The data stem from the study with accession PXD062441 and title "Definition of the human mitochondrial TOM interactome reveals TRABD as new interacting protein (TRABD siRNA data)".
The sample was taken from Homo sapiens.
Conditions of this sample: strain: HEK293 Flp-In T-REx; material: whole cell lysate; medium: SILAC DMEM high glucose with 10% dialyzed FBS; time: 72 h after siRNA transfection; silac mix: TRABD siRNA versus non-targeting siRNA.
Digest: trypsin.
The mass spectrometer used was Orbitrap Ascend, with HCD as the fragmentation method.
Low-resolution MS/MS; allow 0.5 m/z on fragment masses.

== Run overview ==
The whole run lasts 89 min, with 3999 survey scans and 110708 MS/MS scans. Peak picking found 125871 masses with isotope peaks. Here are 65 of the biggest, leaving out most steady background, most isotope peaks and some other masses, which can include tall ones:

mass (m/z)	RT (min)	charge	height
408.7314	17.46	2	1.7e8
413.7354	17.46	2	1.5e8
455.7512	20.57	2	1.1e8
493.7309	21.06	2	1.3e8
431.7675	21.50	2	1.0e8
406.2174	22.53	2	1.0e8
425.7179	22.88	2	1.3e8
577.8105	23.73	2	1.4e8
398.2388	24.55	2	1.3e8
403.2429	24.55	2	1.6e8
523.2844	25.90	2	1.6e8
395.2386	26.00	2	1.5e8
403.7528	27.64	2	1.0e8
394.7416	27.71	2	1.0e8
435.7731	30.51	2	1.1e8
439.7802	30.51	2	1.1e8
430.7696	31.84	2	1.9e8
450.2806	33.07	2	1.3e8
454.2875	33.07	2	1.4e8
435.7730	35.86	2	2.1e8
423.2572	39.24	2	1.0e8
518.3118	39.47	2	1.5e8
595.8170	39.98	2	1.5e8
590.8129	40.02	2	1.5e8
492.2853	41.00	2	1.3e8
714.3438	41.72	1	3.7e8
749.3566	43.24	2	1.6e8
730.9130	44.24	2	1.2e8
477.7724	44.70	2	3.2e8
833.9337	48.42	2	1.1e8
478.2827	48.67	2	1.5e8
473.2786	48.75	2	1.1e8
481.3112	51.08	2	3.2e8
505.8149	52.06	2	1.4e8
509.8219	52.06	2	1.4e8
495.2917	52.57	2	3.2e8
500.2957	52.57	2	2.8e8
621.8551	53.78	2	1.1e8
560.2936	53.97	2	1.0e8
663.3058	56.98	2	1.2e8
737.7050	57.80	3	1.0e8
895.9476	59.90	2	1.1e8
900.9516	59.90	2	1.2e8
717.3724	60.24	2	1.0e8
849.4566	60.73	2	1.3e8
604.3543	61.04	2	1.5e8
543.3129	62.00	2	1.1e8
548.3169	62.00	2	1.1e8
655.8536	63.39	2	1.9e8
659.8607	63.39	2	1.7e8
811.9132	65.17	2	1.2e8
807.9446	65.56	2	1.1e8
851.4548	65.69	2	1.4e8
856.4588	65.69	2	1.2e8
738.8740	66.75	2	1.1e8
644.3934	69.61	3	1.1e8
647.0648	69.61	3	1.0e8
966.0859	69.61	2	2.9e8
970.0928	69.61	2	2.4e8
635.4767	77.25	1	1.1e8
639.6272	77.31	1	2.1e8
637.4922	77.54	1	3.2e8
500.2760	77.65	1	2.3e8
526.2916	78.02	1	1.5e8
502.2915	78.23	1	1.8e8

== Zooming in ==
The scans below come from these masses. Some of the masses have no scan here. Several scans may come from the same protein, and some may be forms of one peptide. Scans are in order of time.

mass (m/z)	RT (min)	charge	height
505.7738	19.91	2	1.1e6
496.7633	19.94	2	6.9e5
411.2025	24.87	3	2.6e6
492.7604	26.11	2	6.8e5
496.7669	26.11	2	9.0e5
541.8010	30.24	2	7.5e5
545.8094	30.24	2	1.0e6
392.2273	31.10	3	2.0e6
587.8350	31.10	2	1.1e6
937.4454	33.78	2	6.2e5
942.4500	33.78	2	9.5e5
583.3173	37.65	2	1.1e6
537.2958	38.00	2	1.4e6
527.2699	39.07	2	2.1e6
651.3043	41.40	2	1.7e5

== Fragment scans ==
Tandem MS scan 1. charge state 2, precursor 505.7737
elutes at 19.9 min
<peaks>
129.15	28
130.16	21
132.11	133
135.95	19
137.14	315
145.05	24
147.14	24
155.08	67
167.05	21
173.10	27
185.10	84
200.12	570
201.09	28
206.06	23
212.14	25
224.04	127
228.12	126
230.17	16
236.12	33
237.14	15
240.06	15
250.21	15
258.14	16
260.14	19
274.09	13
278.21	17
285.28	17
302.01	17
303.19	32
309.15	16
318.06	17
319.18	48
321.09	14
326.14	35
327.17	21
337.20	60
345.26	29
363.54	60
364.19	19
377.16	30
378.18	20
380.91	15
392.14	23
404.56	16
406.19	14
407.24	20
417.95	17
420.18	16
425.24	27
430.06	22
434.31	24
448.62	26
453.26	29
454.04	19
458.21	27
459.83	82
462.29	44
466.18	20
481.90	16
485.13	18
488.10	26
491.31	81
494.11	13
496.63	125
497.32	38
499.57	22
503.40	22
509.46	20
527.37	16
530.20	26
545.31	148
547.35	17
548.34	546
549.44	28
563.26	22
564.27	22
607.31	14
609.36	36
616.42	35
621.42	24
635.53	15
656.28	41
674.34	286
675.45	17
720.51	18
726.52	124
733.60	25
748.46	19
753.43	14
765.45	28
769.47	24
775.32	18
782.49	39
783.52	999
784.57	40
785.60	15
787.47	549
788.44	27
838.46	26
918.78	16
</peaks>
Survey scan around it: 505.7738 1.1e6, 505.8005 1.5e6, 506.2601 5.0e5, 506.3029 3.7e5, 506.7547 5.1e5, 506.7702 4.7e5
Proposed sequence: SK[+8.0142]LESLC[+57.0215]R[+10.0083]
Assignment confidence: near certain, 99%
Fragment ions:
mz,ion
185.10,y_1
206.06,b_2-H2O
224.04,b_2
319.18,b_3-H2O
337.20,b_3
345.26,y_2
458.21,y_3
462.29,y_7^2+
496.63,p-H2O^2+
545.31,y_4
656.28,y_5-H2O
674.34,y_5
675.45,y_5 iso1
769.47,y_6-H2O
787.47,y_6
788.44,y_6 iso1

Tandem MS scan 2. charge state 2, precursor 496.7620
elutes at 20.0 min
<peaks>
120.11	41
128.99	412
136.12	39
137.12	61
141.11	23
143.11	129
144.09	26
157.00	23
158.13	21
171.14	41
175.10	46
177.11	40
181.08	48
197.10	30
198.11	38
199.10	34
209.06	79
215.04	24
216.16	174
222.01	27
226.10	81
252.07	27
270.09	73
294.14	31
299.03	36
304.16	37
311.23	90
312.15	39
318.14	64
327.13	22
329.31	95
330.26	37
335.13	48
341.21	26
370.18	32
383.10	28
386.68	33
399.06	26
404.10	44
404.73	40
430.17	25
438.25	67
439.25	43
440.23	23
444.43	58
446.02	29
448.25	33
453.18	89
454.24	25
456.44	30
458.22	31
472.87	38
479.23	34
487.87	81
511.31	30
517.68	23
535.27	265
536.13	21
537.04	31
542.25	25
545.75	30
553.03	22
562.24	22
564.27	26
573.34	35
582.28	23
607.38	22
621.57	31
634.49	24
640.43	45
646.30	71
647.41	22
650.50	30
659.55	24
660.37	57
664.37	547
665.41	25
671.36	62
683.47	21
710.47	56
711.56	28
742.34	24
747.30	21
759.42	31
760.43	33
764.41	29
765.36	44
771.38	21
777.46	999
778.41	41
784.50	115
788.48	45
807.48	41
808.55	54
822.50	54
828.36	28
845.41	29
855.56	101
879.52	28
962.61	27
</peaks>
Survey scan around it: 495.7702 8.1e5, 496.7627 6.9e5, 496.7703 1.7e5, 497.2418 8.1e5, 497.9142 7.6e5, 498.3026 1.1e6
Proposed sequence: SKLESLC[+57.0215]R
Assignment confidence: near certain, 99%
Fragment ions:
mz,ion
175.10,y_1
198.11,b_2-H2O
216.16,b_2
311.23,b_3-H2O
318.14,y_2-NH3
329.31,b_3
335.13,y_2
448.25,y_3
453.18,y_7^2+
458.22,b_4
487.87,p-H2O^2+
535.27,y_4
536.13,y_4 iso1
640.43,b_6-H2O
646.30,y_5-H2O
664.37,y_5
665.41,y_5 iso1
759.42,y_6-H2O
760.43,y_6-NH3
777.46,y_6
778.41,y_6 iso1

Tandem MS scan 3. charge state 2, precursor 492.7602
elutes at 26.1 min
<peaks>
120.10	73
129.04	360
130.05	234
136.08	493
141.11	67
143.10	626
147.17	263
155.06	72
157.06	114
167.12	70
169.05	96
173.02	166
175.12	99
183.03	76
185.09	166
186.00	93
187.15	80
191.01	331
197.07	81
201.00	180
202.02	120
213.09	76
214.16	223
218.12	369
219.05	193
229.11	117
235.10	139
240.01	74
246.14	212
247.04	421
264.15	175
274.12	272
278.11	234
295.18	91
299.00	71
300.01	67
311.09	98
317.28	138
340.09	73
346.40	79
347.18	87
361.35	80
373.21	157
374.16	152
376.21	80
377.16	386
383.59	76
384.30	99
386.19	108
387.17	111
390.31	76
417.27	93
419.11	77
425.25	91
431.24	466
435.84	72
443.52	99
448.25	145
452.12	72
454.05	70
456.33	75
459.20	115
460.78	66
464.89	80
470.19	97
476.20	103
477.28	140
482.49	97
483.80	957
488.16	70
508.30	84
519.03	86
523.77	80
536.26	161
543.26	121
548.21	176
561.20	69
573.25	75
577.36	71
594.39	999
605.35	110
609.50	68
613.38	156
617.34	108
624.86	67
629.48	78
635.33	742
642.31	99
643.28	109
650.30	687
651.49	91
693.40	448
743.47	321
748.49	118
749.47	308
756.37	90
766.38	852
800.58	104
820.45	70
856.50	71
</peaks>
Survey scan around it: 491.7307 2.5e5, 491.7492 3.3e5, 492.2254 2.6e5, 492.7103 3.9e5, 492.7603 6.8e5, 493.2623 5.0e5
Proposed sequence: QYVYNVAK
Assignment confidence: near certain, 99%
Fragment ions:
mz,ion
129.04,y_1-H2O
136.08,Imm-Y
147.17,y_1
218.12,y_2
264.15,a_2
274.12,b_2-H2O
317.28,y_3
347.18,y_6^2+
373.21,b_3-H2O
431.24,y_4
483.80,p-H2O^2+
536.26,b_4-H2O
577.36,y_5-NH3
594.39,y_5
650.30,b_5-H2O
651.49,b_5-H2O iso1
693.40,y_6
820.45,b_7-H2O
856.50,y_7

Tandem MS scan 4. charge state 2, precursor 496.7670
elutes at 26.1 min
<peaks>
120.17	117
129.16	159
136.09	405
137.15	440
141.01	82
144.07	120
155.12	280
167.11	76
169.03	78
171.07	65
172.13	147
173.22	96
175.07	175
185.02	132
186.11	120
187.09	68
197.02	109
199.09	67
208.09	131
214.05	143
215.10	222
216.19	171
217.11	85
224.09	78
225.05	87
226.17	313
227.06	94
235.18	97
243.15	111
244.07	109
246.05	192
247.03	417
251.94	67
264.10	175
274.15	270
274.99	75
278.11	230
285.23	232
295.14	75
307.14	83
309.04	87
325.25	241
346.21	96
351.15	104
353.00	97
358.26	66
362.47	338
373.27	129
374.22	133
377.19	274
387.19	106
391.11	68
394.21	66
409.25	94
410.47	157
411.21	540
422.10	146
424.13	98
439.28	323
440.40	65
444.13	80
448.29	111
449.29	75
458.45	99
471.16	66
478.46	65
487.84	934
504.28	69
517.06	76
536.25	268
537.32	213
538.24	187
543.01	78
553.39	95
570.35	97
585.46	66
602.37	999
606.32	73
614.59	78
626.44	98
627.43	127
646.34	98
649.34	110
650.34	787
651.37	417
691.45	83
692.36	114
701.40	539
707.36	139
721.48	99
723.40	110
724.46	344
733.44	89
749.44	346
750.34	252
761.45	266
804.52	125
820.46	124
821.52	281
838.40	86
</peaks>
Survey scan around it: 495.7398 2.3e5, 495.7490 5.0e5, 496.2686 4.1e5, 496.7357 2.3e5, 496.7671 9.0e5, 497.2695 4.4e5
Relative to scan 3, this peptide measures about 8.01 Da heavier. Shifted by that mass: scan 3's y_1 to 155.12, y_2 to 226.17, y_3 to 325.25, y_4 to 439.28, y_5 to 602.37.
Proposed sequence: QYVYNVAK[+8.0142]
Assignment confidence: near certain, 99%
Fragment ions:
mz,ion
136.09,Imm-Y
137.15,y_1-H2O
155.12,y_1
226.17,y_2
264.10,a_2
274.15,b_2-H2O
325.25,y_3
373.27,b_3-H2O
374.22,b_3-NH3
391.11,b_3
439.28,y_4
440.40,y_4 iso1
487.84,p-H2O^2+
536.25,b_4-H2O
602.37,y_5
650.34,b_5-H2O
651.37,b_5-H2O iso1
701.40,y_6
838.40,b_7

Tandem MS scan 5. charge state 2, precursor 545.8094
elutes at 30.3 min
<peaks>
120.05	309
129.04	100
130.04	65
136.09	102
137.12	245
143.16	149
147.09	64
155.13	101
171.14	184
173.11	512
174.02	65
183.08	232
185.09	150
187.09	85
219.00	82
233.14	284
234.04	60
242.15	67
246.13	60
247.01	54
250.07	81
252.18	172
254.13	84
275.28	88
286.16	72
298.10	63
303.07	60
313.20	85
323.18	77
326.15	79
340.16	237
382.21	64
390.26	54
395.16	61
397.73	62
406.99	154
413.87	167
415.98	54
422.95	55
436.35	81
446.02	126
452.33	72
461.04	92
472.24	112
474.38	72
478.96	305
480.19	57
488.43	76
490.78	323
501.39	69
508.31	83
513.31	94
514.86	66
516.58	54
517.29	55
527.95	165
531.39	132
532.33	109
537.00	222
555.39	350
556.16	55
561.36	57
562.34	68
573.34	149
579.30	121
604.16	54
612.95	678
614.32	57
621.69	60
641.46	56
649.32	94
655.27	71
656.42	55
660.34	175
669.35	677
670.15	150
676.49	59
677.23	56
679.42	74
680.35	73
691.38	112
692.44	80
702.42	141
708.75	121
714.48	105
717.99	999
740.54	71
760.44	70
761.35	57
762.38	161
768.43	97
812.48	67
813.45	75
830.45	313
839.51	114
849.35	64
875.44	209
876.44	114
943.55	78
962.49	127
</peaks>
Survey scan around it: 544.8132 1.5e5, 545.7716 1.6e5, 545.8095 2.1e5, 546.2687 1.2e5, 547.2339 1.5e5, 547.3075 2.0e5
Proposed sequence: FLQEHLAPK[+8.0142]
Assignment confidence: near certain, 99%
Fragment ions:
mz,ion
137.12,y_1-H2O
155.13,y_1
233.14,a_2
252.18,y_2
323.18,y_3
436.35,y_4
472.24,y_8^2+
537.00,p-H2O^2+
573.34,y_5
655.27,b_5
702.42,y_6
768.43,b_6
812.48,y_7-H2O
813.45,y_7-NH3
830.45,y_7
839.51,b_7
943.55,y_8

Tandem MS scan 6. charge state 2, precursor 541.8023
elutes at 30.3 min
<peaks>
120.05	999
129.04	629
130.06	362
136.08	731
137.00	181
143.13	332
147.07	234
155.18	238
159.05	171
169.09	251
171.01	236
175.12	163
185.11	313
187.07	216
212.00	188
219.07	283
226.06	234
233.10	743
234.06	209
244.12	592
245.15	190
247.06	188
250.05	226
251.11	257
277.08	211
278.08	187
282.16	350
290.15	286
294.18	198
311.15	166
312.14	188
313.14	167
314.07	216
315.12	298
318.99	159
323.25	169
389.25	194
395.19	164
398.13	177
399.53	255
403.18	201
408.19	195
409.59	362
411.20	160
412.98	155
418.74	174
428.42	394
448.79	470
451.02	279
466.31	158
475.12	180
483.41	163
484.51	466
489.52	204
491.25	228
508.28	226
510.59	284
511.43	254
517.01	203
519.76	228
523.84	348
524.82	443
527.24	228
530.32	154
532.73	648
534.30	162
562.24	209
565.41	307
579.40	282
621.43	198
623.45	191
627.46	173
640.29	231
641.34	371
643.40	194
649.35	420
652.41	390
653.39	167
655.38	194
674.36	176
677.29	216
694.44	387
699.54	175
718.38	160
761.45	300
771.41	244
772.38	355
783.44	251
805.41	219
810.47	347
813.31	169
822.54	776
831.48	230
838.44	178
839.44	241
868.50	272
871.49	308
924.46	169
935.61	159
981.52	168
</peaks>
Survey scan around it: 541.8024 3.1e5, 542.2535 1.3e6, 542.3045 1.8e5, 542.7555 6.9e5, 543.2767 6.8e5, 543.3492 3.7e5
Against scan 5, the neutral mass is about 8.01 Da lighter. Recurring here: that scan's b_5 and b_7. Shifted by that mass: that scan's y_1 to 147.07, y_2 to 244.12, y_3 to 315.12, y_4 to 428.42, y_5 to 565.41.
Proposed sequence: FLQEHLAPK
Assignment confidence: near certain, 99%
Fragment ions:
mz,ion
147.07,y_1
233.10,a_2
244.12,y_2
315.12,y_3
389.25,b_3
428.42,y_4
532.73,p-H2O^2+
565.41,y_5
655.38,b_5
694.44,y_6
822.54,y_7
839.44,b_7
935.61,y_8

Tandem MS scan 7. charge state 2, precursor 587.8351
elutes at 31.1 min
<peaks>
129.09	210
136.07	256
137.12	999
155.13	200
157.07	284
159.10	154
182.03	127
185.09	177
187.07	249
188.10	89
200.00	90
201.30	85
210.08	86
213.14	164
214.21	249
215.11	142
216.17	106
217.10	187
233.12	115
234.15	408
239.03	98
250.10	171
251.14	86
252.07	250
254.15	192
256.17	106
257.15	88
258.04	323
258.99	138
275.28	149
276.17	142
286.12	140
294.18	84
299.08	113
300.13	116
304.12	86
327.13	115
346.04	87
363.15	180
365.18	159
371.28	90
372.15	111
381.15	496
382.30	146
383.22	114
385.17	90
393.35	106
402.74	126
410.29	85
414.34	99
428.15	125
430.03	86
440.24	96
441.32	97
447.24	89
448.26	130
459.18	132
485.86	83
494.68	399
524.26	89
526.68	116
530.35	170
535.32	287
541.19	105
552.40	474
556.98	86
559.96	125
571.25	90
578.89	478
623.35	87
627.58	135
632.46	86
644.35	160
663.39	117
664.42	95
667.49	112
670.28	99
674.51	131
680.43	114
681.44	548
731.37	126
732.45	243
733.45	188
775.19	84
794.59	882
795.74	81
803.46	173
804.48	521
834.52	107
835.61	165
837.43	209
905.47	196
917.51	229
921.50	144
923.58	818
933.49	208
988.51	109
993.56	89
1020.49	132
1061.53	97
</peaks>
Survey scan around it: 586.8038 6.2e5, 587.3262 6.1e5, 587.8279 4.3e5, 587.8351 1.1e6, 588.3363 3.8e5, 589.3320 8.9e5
Proposed sequence: DK[+8.0142]ELEGLQVK[+8.0142]
Assignment confidence: near certain, 99%
Fragment ions:
mz,ion
137.12,y_1-H2O
155.13,y_1
234.15,b_2-H2O
252.07,b_2
254.15,y_2
363.15,b_3-H2O
381.15,b_3
552.40,y_5
578.89,p-H2O^2+
623.35,b_5
663.39,b_6-NH3 or y_6-H2O
680.43,b_6
681.44,y_6
794.59,y_7
795.74,y_7 iso1
921.50,b_8
923.58,y_8
1020.49,b_9

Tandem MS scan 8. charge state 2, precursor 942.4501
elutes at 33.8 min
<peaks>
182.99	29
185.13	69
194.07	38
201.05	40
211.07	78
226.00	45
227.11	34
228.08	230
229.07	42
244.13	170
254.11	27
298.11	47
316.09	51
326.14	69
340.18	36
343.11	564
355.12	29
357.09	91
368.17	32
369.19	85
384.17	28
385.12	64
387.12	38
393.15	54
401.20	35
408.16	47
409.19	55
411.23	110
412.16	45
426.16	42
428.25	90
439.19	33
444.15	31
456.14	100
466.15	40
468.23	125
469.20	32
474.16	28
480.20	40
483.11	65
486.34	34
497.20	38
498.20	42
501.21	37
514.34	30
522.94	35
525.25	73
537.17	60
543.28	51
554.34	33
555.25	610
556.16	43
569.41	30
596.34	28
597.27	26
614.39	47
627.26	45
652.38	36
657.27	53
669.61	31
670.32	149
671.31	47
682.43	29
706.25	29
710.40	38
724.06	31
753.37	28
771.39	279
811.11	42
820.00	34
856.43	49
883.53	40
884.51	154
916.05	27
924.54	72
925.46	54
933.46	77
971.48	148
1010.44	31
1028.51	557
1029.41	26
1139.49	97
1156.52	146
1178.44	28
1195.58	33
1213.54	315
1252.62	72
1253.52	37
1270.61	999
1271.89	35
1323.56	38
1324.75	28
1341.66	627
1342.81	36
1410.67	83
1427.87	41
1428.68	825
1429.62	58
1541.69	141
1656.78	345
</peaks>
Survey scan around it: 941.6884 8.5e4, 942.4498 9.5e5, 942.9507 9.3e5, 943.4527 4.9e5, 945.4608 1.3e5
Proposed sequence: VQDLSAGGQGSLTDSGPER[+10.0083]
Assignment confidence: near certain, 99%
Fragment ions:
mz,ion
185.13,y_1
211.07,b_2-NH3
228.08,b_2
326.14,b_3-NH3
343.11,b_3
393.15,y_3-H2O
411.23,y_3
428.25,a_4
439.19,b_4-NH3
456.14,b_4
468.23,y_4
469.20,y_4 iso1
486.34,y_9^2+
525.25,b_5-H2O
543.28,b_5
555.25,y_5
556.16,y_5 iso1
596.34,b_6-H2O
614.39,b_6
652.38,y_6-H2O
670.32,y_6
710.40,b_8-H2O
753.37,y_7-H2O
771.39,y_7
856.43,b_9
884.51,y_8
933.46,p-H2O^2+
971.48,y_9
1010.44,y_10-H2O
1028.51,y_10
1029.41,y_10 iso1
1139.49,y_11-NH3
1156.52,y_11
1195.58,y_12-H2O
1213.54,y_12
1252.62,y_13-H2O
1270.61,y_13
1323.56,y_14-H2O
1324.75,y_14-H2O iso1
1341.66,y_14
1342.81,y_14 iso1
1410.67,y_15-H2O
1428.68,y_15
1429.62,y_15 iso1
1541.69,y_16
1656.78,y_17

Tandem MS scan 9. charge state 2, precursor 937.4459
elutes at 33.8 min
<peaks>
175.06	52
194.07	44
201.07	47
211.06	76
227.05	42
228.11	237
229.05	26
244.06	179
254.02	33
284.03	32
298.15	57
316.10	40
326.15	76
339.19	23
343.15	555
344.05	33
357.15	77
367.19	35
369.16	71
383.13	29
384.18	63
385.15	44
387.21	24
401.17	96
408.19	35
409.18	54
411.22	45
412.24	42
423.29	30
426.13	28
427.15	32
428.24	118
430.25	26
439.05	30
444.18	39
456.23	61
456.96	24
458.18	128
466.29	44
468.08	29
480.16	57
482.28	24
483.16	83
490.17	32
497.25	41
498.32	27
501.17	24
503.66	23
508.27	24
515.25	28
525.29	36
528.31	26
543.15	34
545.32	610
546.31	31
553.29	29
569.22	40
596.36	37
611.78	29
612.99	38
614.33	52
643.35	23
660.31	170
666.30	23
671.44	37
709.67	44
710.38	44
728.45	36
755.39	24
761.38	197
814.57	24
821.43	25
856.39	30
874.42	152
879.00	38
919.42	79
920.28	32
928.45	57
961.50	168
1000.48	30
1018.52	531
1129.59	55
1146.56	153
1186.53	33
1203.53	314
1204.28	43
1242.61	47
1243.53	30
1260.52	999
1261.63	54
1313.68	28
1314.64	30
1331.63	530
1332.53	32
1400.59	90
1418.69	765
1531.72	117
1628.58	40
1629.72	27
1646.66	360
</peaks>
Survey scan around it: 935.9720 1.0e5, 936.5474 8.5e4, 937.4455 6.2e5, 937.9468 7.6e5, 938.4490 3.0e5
Compared with scan 8, this peptide measures about 10.01 Da lighter. Shared peaks include scan 8's b_2, b_3, b_4 and b_6. Shifted by that mass: that scan's y_1 to 175.06, y_3 to 401.17, y_4 to 458.18, y_5 to 545.32, y_6 to 660.31.
Proposed sequence: VQDLSAGGQGSLTDSGPER
Assignment confidence: near certain, 99%
Fragment ions:
mz,ion
175.06,y_1
211.06,b_2-NH3
228.11,b_2
326.15,b_3-NH3
343.15,b_3
383.13,y_3-H2O
384.18,y_3-NH3
401.17,y_3
428.24,a_4
456.23,b_4
458.18,y_4
515.25,a_5
525.29,b_5-H2O
528.31,y_5-NH3
545.32,y_5
546.31,y_5 iso1
596.36,b_6-H2O
614.33,b_6
660.31,y_6
666.30,y_14^2+
671.44,b_7
710.38,b_8-H2O
728.45,b_8
761.38,y_7
874.42,y_8
928.45,p-H2O^2+
961.50,y_9
1018.52,y_10
1129.59,y_11-NH3
1146.56,y_11
1203.53,y_12
1242.61,y_13-H2O
1260.52,y_13
1261.63,y_13 iso1
1313.68,y_14-H2O
1314.64,y_14-NH3
1331.63,y_14
1332.53,y_14 iso1
1400.59,y_15-H2O
1418.69,y_15
1531.72,y_16
1646.66,y_17

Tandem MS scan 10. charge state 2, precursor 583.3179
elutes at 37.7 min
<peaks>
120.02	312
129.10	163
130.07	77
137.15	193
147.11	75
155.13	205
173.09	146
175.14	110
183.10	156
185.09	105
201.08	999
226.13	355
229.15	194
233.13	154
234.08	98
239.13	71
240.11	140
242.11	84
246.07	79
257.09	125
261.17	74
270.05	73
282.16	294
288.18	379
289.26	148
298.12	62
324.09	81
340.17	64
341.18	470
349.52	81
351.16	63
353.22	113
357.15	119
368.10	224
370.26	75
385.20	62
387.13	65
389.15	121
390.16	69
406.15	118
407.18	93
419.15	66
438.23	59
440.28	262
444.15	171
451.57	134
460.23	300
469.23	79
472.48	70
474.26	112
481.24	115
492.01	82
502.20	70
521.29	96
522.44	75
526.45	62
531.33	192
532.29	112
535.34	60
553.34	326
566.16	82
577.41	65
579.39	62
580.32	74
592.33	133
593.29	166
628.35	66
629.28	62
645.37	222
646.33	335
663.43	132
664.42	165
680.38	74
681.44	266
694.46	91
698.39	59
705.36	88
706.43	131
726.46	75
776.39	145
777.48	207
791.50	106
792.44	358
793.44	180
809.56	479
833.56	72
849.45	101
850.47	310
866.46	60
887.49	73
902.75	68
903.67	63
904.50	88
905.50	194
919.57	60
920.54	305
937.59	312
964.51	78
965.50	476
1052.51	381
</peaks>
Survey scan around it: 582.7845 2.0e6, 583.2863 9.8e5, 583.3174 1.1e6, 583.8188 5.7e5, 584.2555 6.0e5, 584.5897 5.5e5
Proposed sequence: DLQQQLVDAK[+8.0142]
Assignment confidence: near certain, 99%
Fragment ions:
mz,ion
137.15,y_1-H2O
155.13,y_1
201.08,a_2
226.13,y_2
229.15,b_2
340.17,b_3-NH3
341.18,y_3
357.15,b_3
440.28,y_4
469.23,y_8^2+
535.34,y_5-H2O
553.34,y_5
663.43,y_6-H2O
664.42,y_6-NH3
681.44,y_6
698.39,a_6
726.46,b_6
791.50,y_7-H2O
792.44,y_7-NH3
793.44,y_7-NH3 iso1
809.56,y_7
919.57,y_8-H2O
920.54,y_8-NH3
937.59,y_8

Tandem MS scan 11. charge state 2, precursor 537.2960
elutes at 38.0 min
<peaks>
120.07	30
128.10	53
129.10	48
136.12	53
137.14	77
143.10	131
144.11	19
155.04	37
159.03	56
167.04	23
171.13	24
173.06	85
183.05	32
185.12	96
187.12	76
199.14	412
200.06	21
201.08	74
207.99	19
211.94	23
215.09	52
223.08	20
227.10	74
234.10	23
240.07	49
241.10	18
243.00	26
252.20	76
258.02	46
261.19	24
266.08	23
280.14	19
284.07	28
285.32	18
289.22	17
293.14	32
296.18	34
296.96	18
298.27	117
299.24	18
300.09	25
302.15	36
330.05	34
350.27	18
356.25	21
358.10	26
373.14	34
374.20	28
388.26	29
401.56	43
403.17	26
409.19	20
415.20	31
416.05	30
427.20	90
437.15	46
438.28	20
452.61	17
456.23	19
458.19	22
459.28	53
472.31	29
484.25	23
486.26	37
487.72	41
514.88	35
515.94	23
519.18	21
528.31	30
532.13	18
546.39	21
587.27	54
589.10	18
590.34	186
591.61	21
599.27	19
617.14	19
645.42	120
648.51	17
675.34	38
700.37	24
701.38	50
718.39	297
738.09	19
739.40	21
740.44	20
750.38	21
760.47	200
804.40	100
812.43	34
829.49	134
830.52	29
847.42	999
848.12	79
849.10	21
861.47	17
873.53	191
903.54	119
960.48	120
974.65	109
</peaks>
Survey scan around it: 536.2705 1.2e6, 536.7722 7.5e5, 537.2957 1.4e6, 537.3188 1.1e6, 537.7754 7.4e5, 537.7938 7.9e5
Proposed sequence: LIEQYELR[+10.0083]
Assignment confidence: near certain, 99%
Fragment ions:
mz,ion
136.12,Imm-Y
185.12,y_1
199.14,a_2
227.10,b_2
298.27,y_2
356.25,b_3
427.20,y_3
484.25,b_4
590.34,y_4
700.37,y_5-H2O
701.38,y_5-NH3
718.39,y_5
829.49,y_6-H2O
830.52,y_6-H2O iso1
847.42,y_6
960.48,y_7

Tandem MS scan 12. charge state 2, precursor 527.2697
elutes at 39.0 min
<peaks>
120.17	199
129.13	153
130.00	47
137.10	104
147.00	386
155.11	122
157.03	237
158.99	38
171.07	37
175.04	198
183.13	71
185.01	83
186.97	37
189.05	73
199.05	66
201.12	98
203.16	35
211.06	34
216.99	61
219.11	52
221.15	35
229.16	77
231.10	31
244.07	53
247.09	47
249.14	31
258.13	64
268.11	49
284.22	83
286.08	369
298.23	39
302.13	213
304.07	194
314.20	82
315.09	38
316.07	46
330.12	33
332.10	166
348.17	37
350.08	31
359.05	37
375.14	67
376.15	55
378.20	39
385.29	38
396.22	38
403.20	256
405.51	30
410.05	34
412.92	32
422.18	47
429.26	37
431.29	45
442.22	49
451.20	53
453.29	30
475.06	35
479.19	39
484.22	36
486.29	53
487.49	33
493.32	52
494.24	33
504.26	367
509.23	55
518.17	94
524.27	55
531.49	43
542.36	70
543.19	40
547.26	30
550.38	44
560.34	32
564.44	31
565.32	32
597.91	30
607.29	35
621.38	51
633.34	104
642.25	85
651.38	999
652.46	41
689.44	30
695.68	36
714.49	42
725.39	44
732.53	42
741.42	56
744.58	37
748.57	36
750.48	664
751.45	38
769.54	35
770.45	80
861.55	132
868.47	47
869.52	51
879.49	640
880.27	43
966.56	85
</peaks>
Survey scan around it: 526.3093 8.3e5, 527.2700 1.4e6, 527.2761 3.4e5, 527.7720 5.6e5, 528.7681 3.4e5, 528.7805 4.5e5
Proposed sequence: SSEVFTTFK[+8.0142]
Assignment confidence: near certain, 99%
Fragment ions:
mz,ion
120.17,Imm-F
137.10,y_1-H2O
147.00,a_2
155.11,y_1
157.03,b_2-H2O
175.04,b_2
284.22,y_2-H2O
286.08,b_3-H2O
302.13,y_2
304.07,b_3
403.20,y_3 or b_4
486.29,y_4-H2O
504.26,y_4
518.17,p-H2O^2+
633.34,y_5-H2O or b_6-H2O
651.38,y_5
652.46,y_5 iso1
750.48,y_6
751.45,y_6 iso1
861.55,y_7-H2O
879.49,y_7
966.56,y_8

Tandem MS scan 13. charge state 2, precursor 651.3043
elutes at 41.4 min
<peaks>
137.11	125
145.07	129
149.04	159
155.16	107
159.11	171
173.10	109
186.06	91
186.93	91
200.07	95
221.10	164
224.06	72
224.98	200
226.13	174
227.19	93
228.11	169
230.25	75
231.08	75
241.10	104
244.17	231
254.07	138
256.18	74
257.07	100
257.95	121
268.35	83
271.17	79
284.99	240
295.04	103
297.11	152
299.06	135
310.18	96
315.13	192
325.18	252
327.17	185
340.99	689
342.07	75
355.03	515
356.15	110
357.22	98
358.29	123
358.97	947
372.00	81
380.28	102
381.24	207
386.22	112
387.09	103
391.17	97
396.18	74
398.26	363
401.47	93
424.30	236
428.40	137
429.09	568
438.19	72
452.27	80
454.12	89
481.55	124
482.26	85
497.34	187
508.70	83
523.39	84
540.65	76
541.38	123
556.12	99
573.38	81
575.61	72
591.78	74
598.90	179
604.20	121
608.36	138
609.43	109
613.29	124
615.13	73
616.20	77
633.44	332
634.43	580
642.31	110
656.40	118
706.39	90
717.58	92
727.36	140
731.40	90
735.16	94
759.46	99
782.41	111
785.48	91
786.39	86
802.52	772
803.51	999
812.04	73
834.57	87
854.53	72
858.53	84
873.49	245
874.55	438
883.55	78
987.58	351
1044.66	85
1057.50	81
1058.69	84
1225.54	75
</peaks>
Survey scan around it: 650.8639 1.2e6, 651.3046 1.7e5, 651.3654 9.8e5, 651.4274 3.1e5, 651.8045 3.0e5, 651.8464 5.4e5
Proposed sequence: DAQEMADSLGVR[+10.0083]
Assignment confidence: very likely, 90%
Fragment ions:
mz,ion
159.11,a_2
297.11,b_3-H2O
315.13,b_3
340.99,y_3
454.12,y_4
541.38,y_5
642.31,p-H2O^2+
656.40,y_6
727.36,y_7
858.53,y_8
987.58,y_9

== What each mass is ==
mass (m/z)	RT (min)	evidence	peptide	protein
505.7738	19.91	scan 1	SK[+8.0142]LESLC[+57.0215]R[+10.0083]	TXLNA (or a close relative)
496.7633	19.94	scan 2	SKLESLC[+57.0215]R	TXLNA (or a close relative)
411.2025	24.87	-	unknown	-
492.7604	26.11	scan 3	QYVYNVAK	IVD
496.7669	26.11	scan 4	QYVYNVAK[+8.0142]	IVD
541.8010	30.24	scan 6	FLQEHLAPK	IVD
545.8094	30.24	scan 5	FLQEHLAPK[+8.0142]	IVD
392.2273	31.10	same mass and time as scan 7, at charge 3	DK[+8.0142]ELEGLQVK[+8.0142]	TXLNA
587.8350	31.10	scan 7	DK[+8.0142]ELEGLQVK[+8.0142]	TXLNA
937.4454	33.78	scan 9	VQDLSAGGQGSLTDSGPER	TXLNA
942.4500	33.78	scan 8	VQDLSAGGQGSLTDSGPER[+10.0083]	TXLNA
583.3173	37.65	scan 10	DLQQQLVDAK[+8.0142]	TXLNA
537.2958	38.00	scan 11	LIEQYELR[+10.0083]	TXLNA
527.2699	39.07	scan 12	SSEVFTTFK[+8.0142]	TXLNA
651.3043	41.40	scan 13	DAQEMADSLGVR[+10.0083]	EIF5B

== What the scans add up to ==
- Scans 1, 2, 7, 8, 9, 10, 11 and 12: 6 peptides of Alpha-taxilin (TXLNA, P40222). These scans cover residues 239-246, 312-319, 331-340, 404-412, 454-463 and 485-503 of its 546 residues. 1 of the peptides could also come from a close relative.
- Scans 3, 4, 5 and 6: 2 peptides of Isovaleryl-CoA dehydrogenase, mitochondrial (IVD, P26440). These scans cover residues 59-67 and 341-348 of its 426 residues.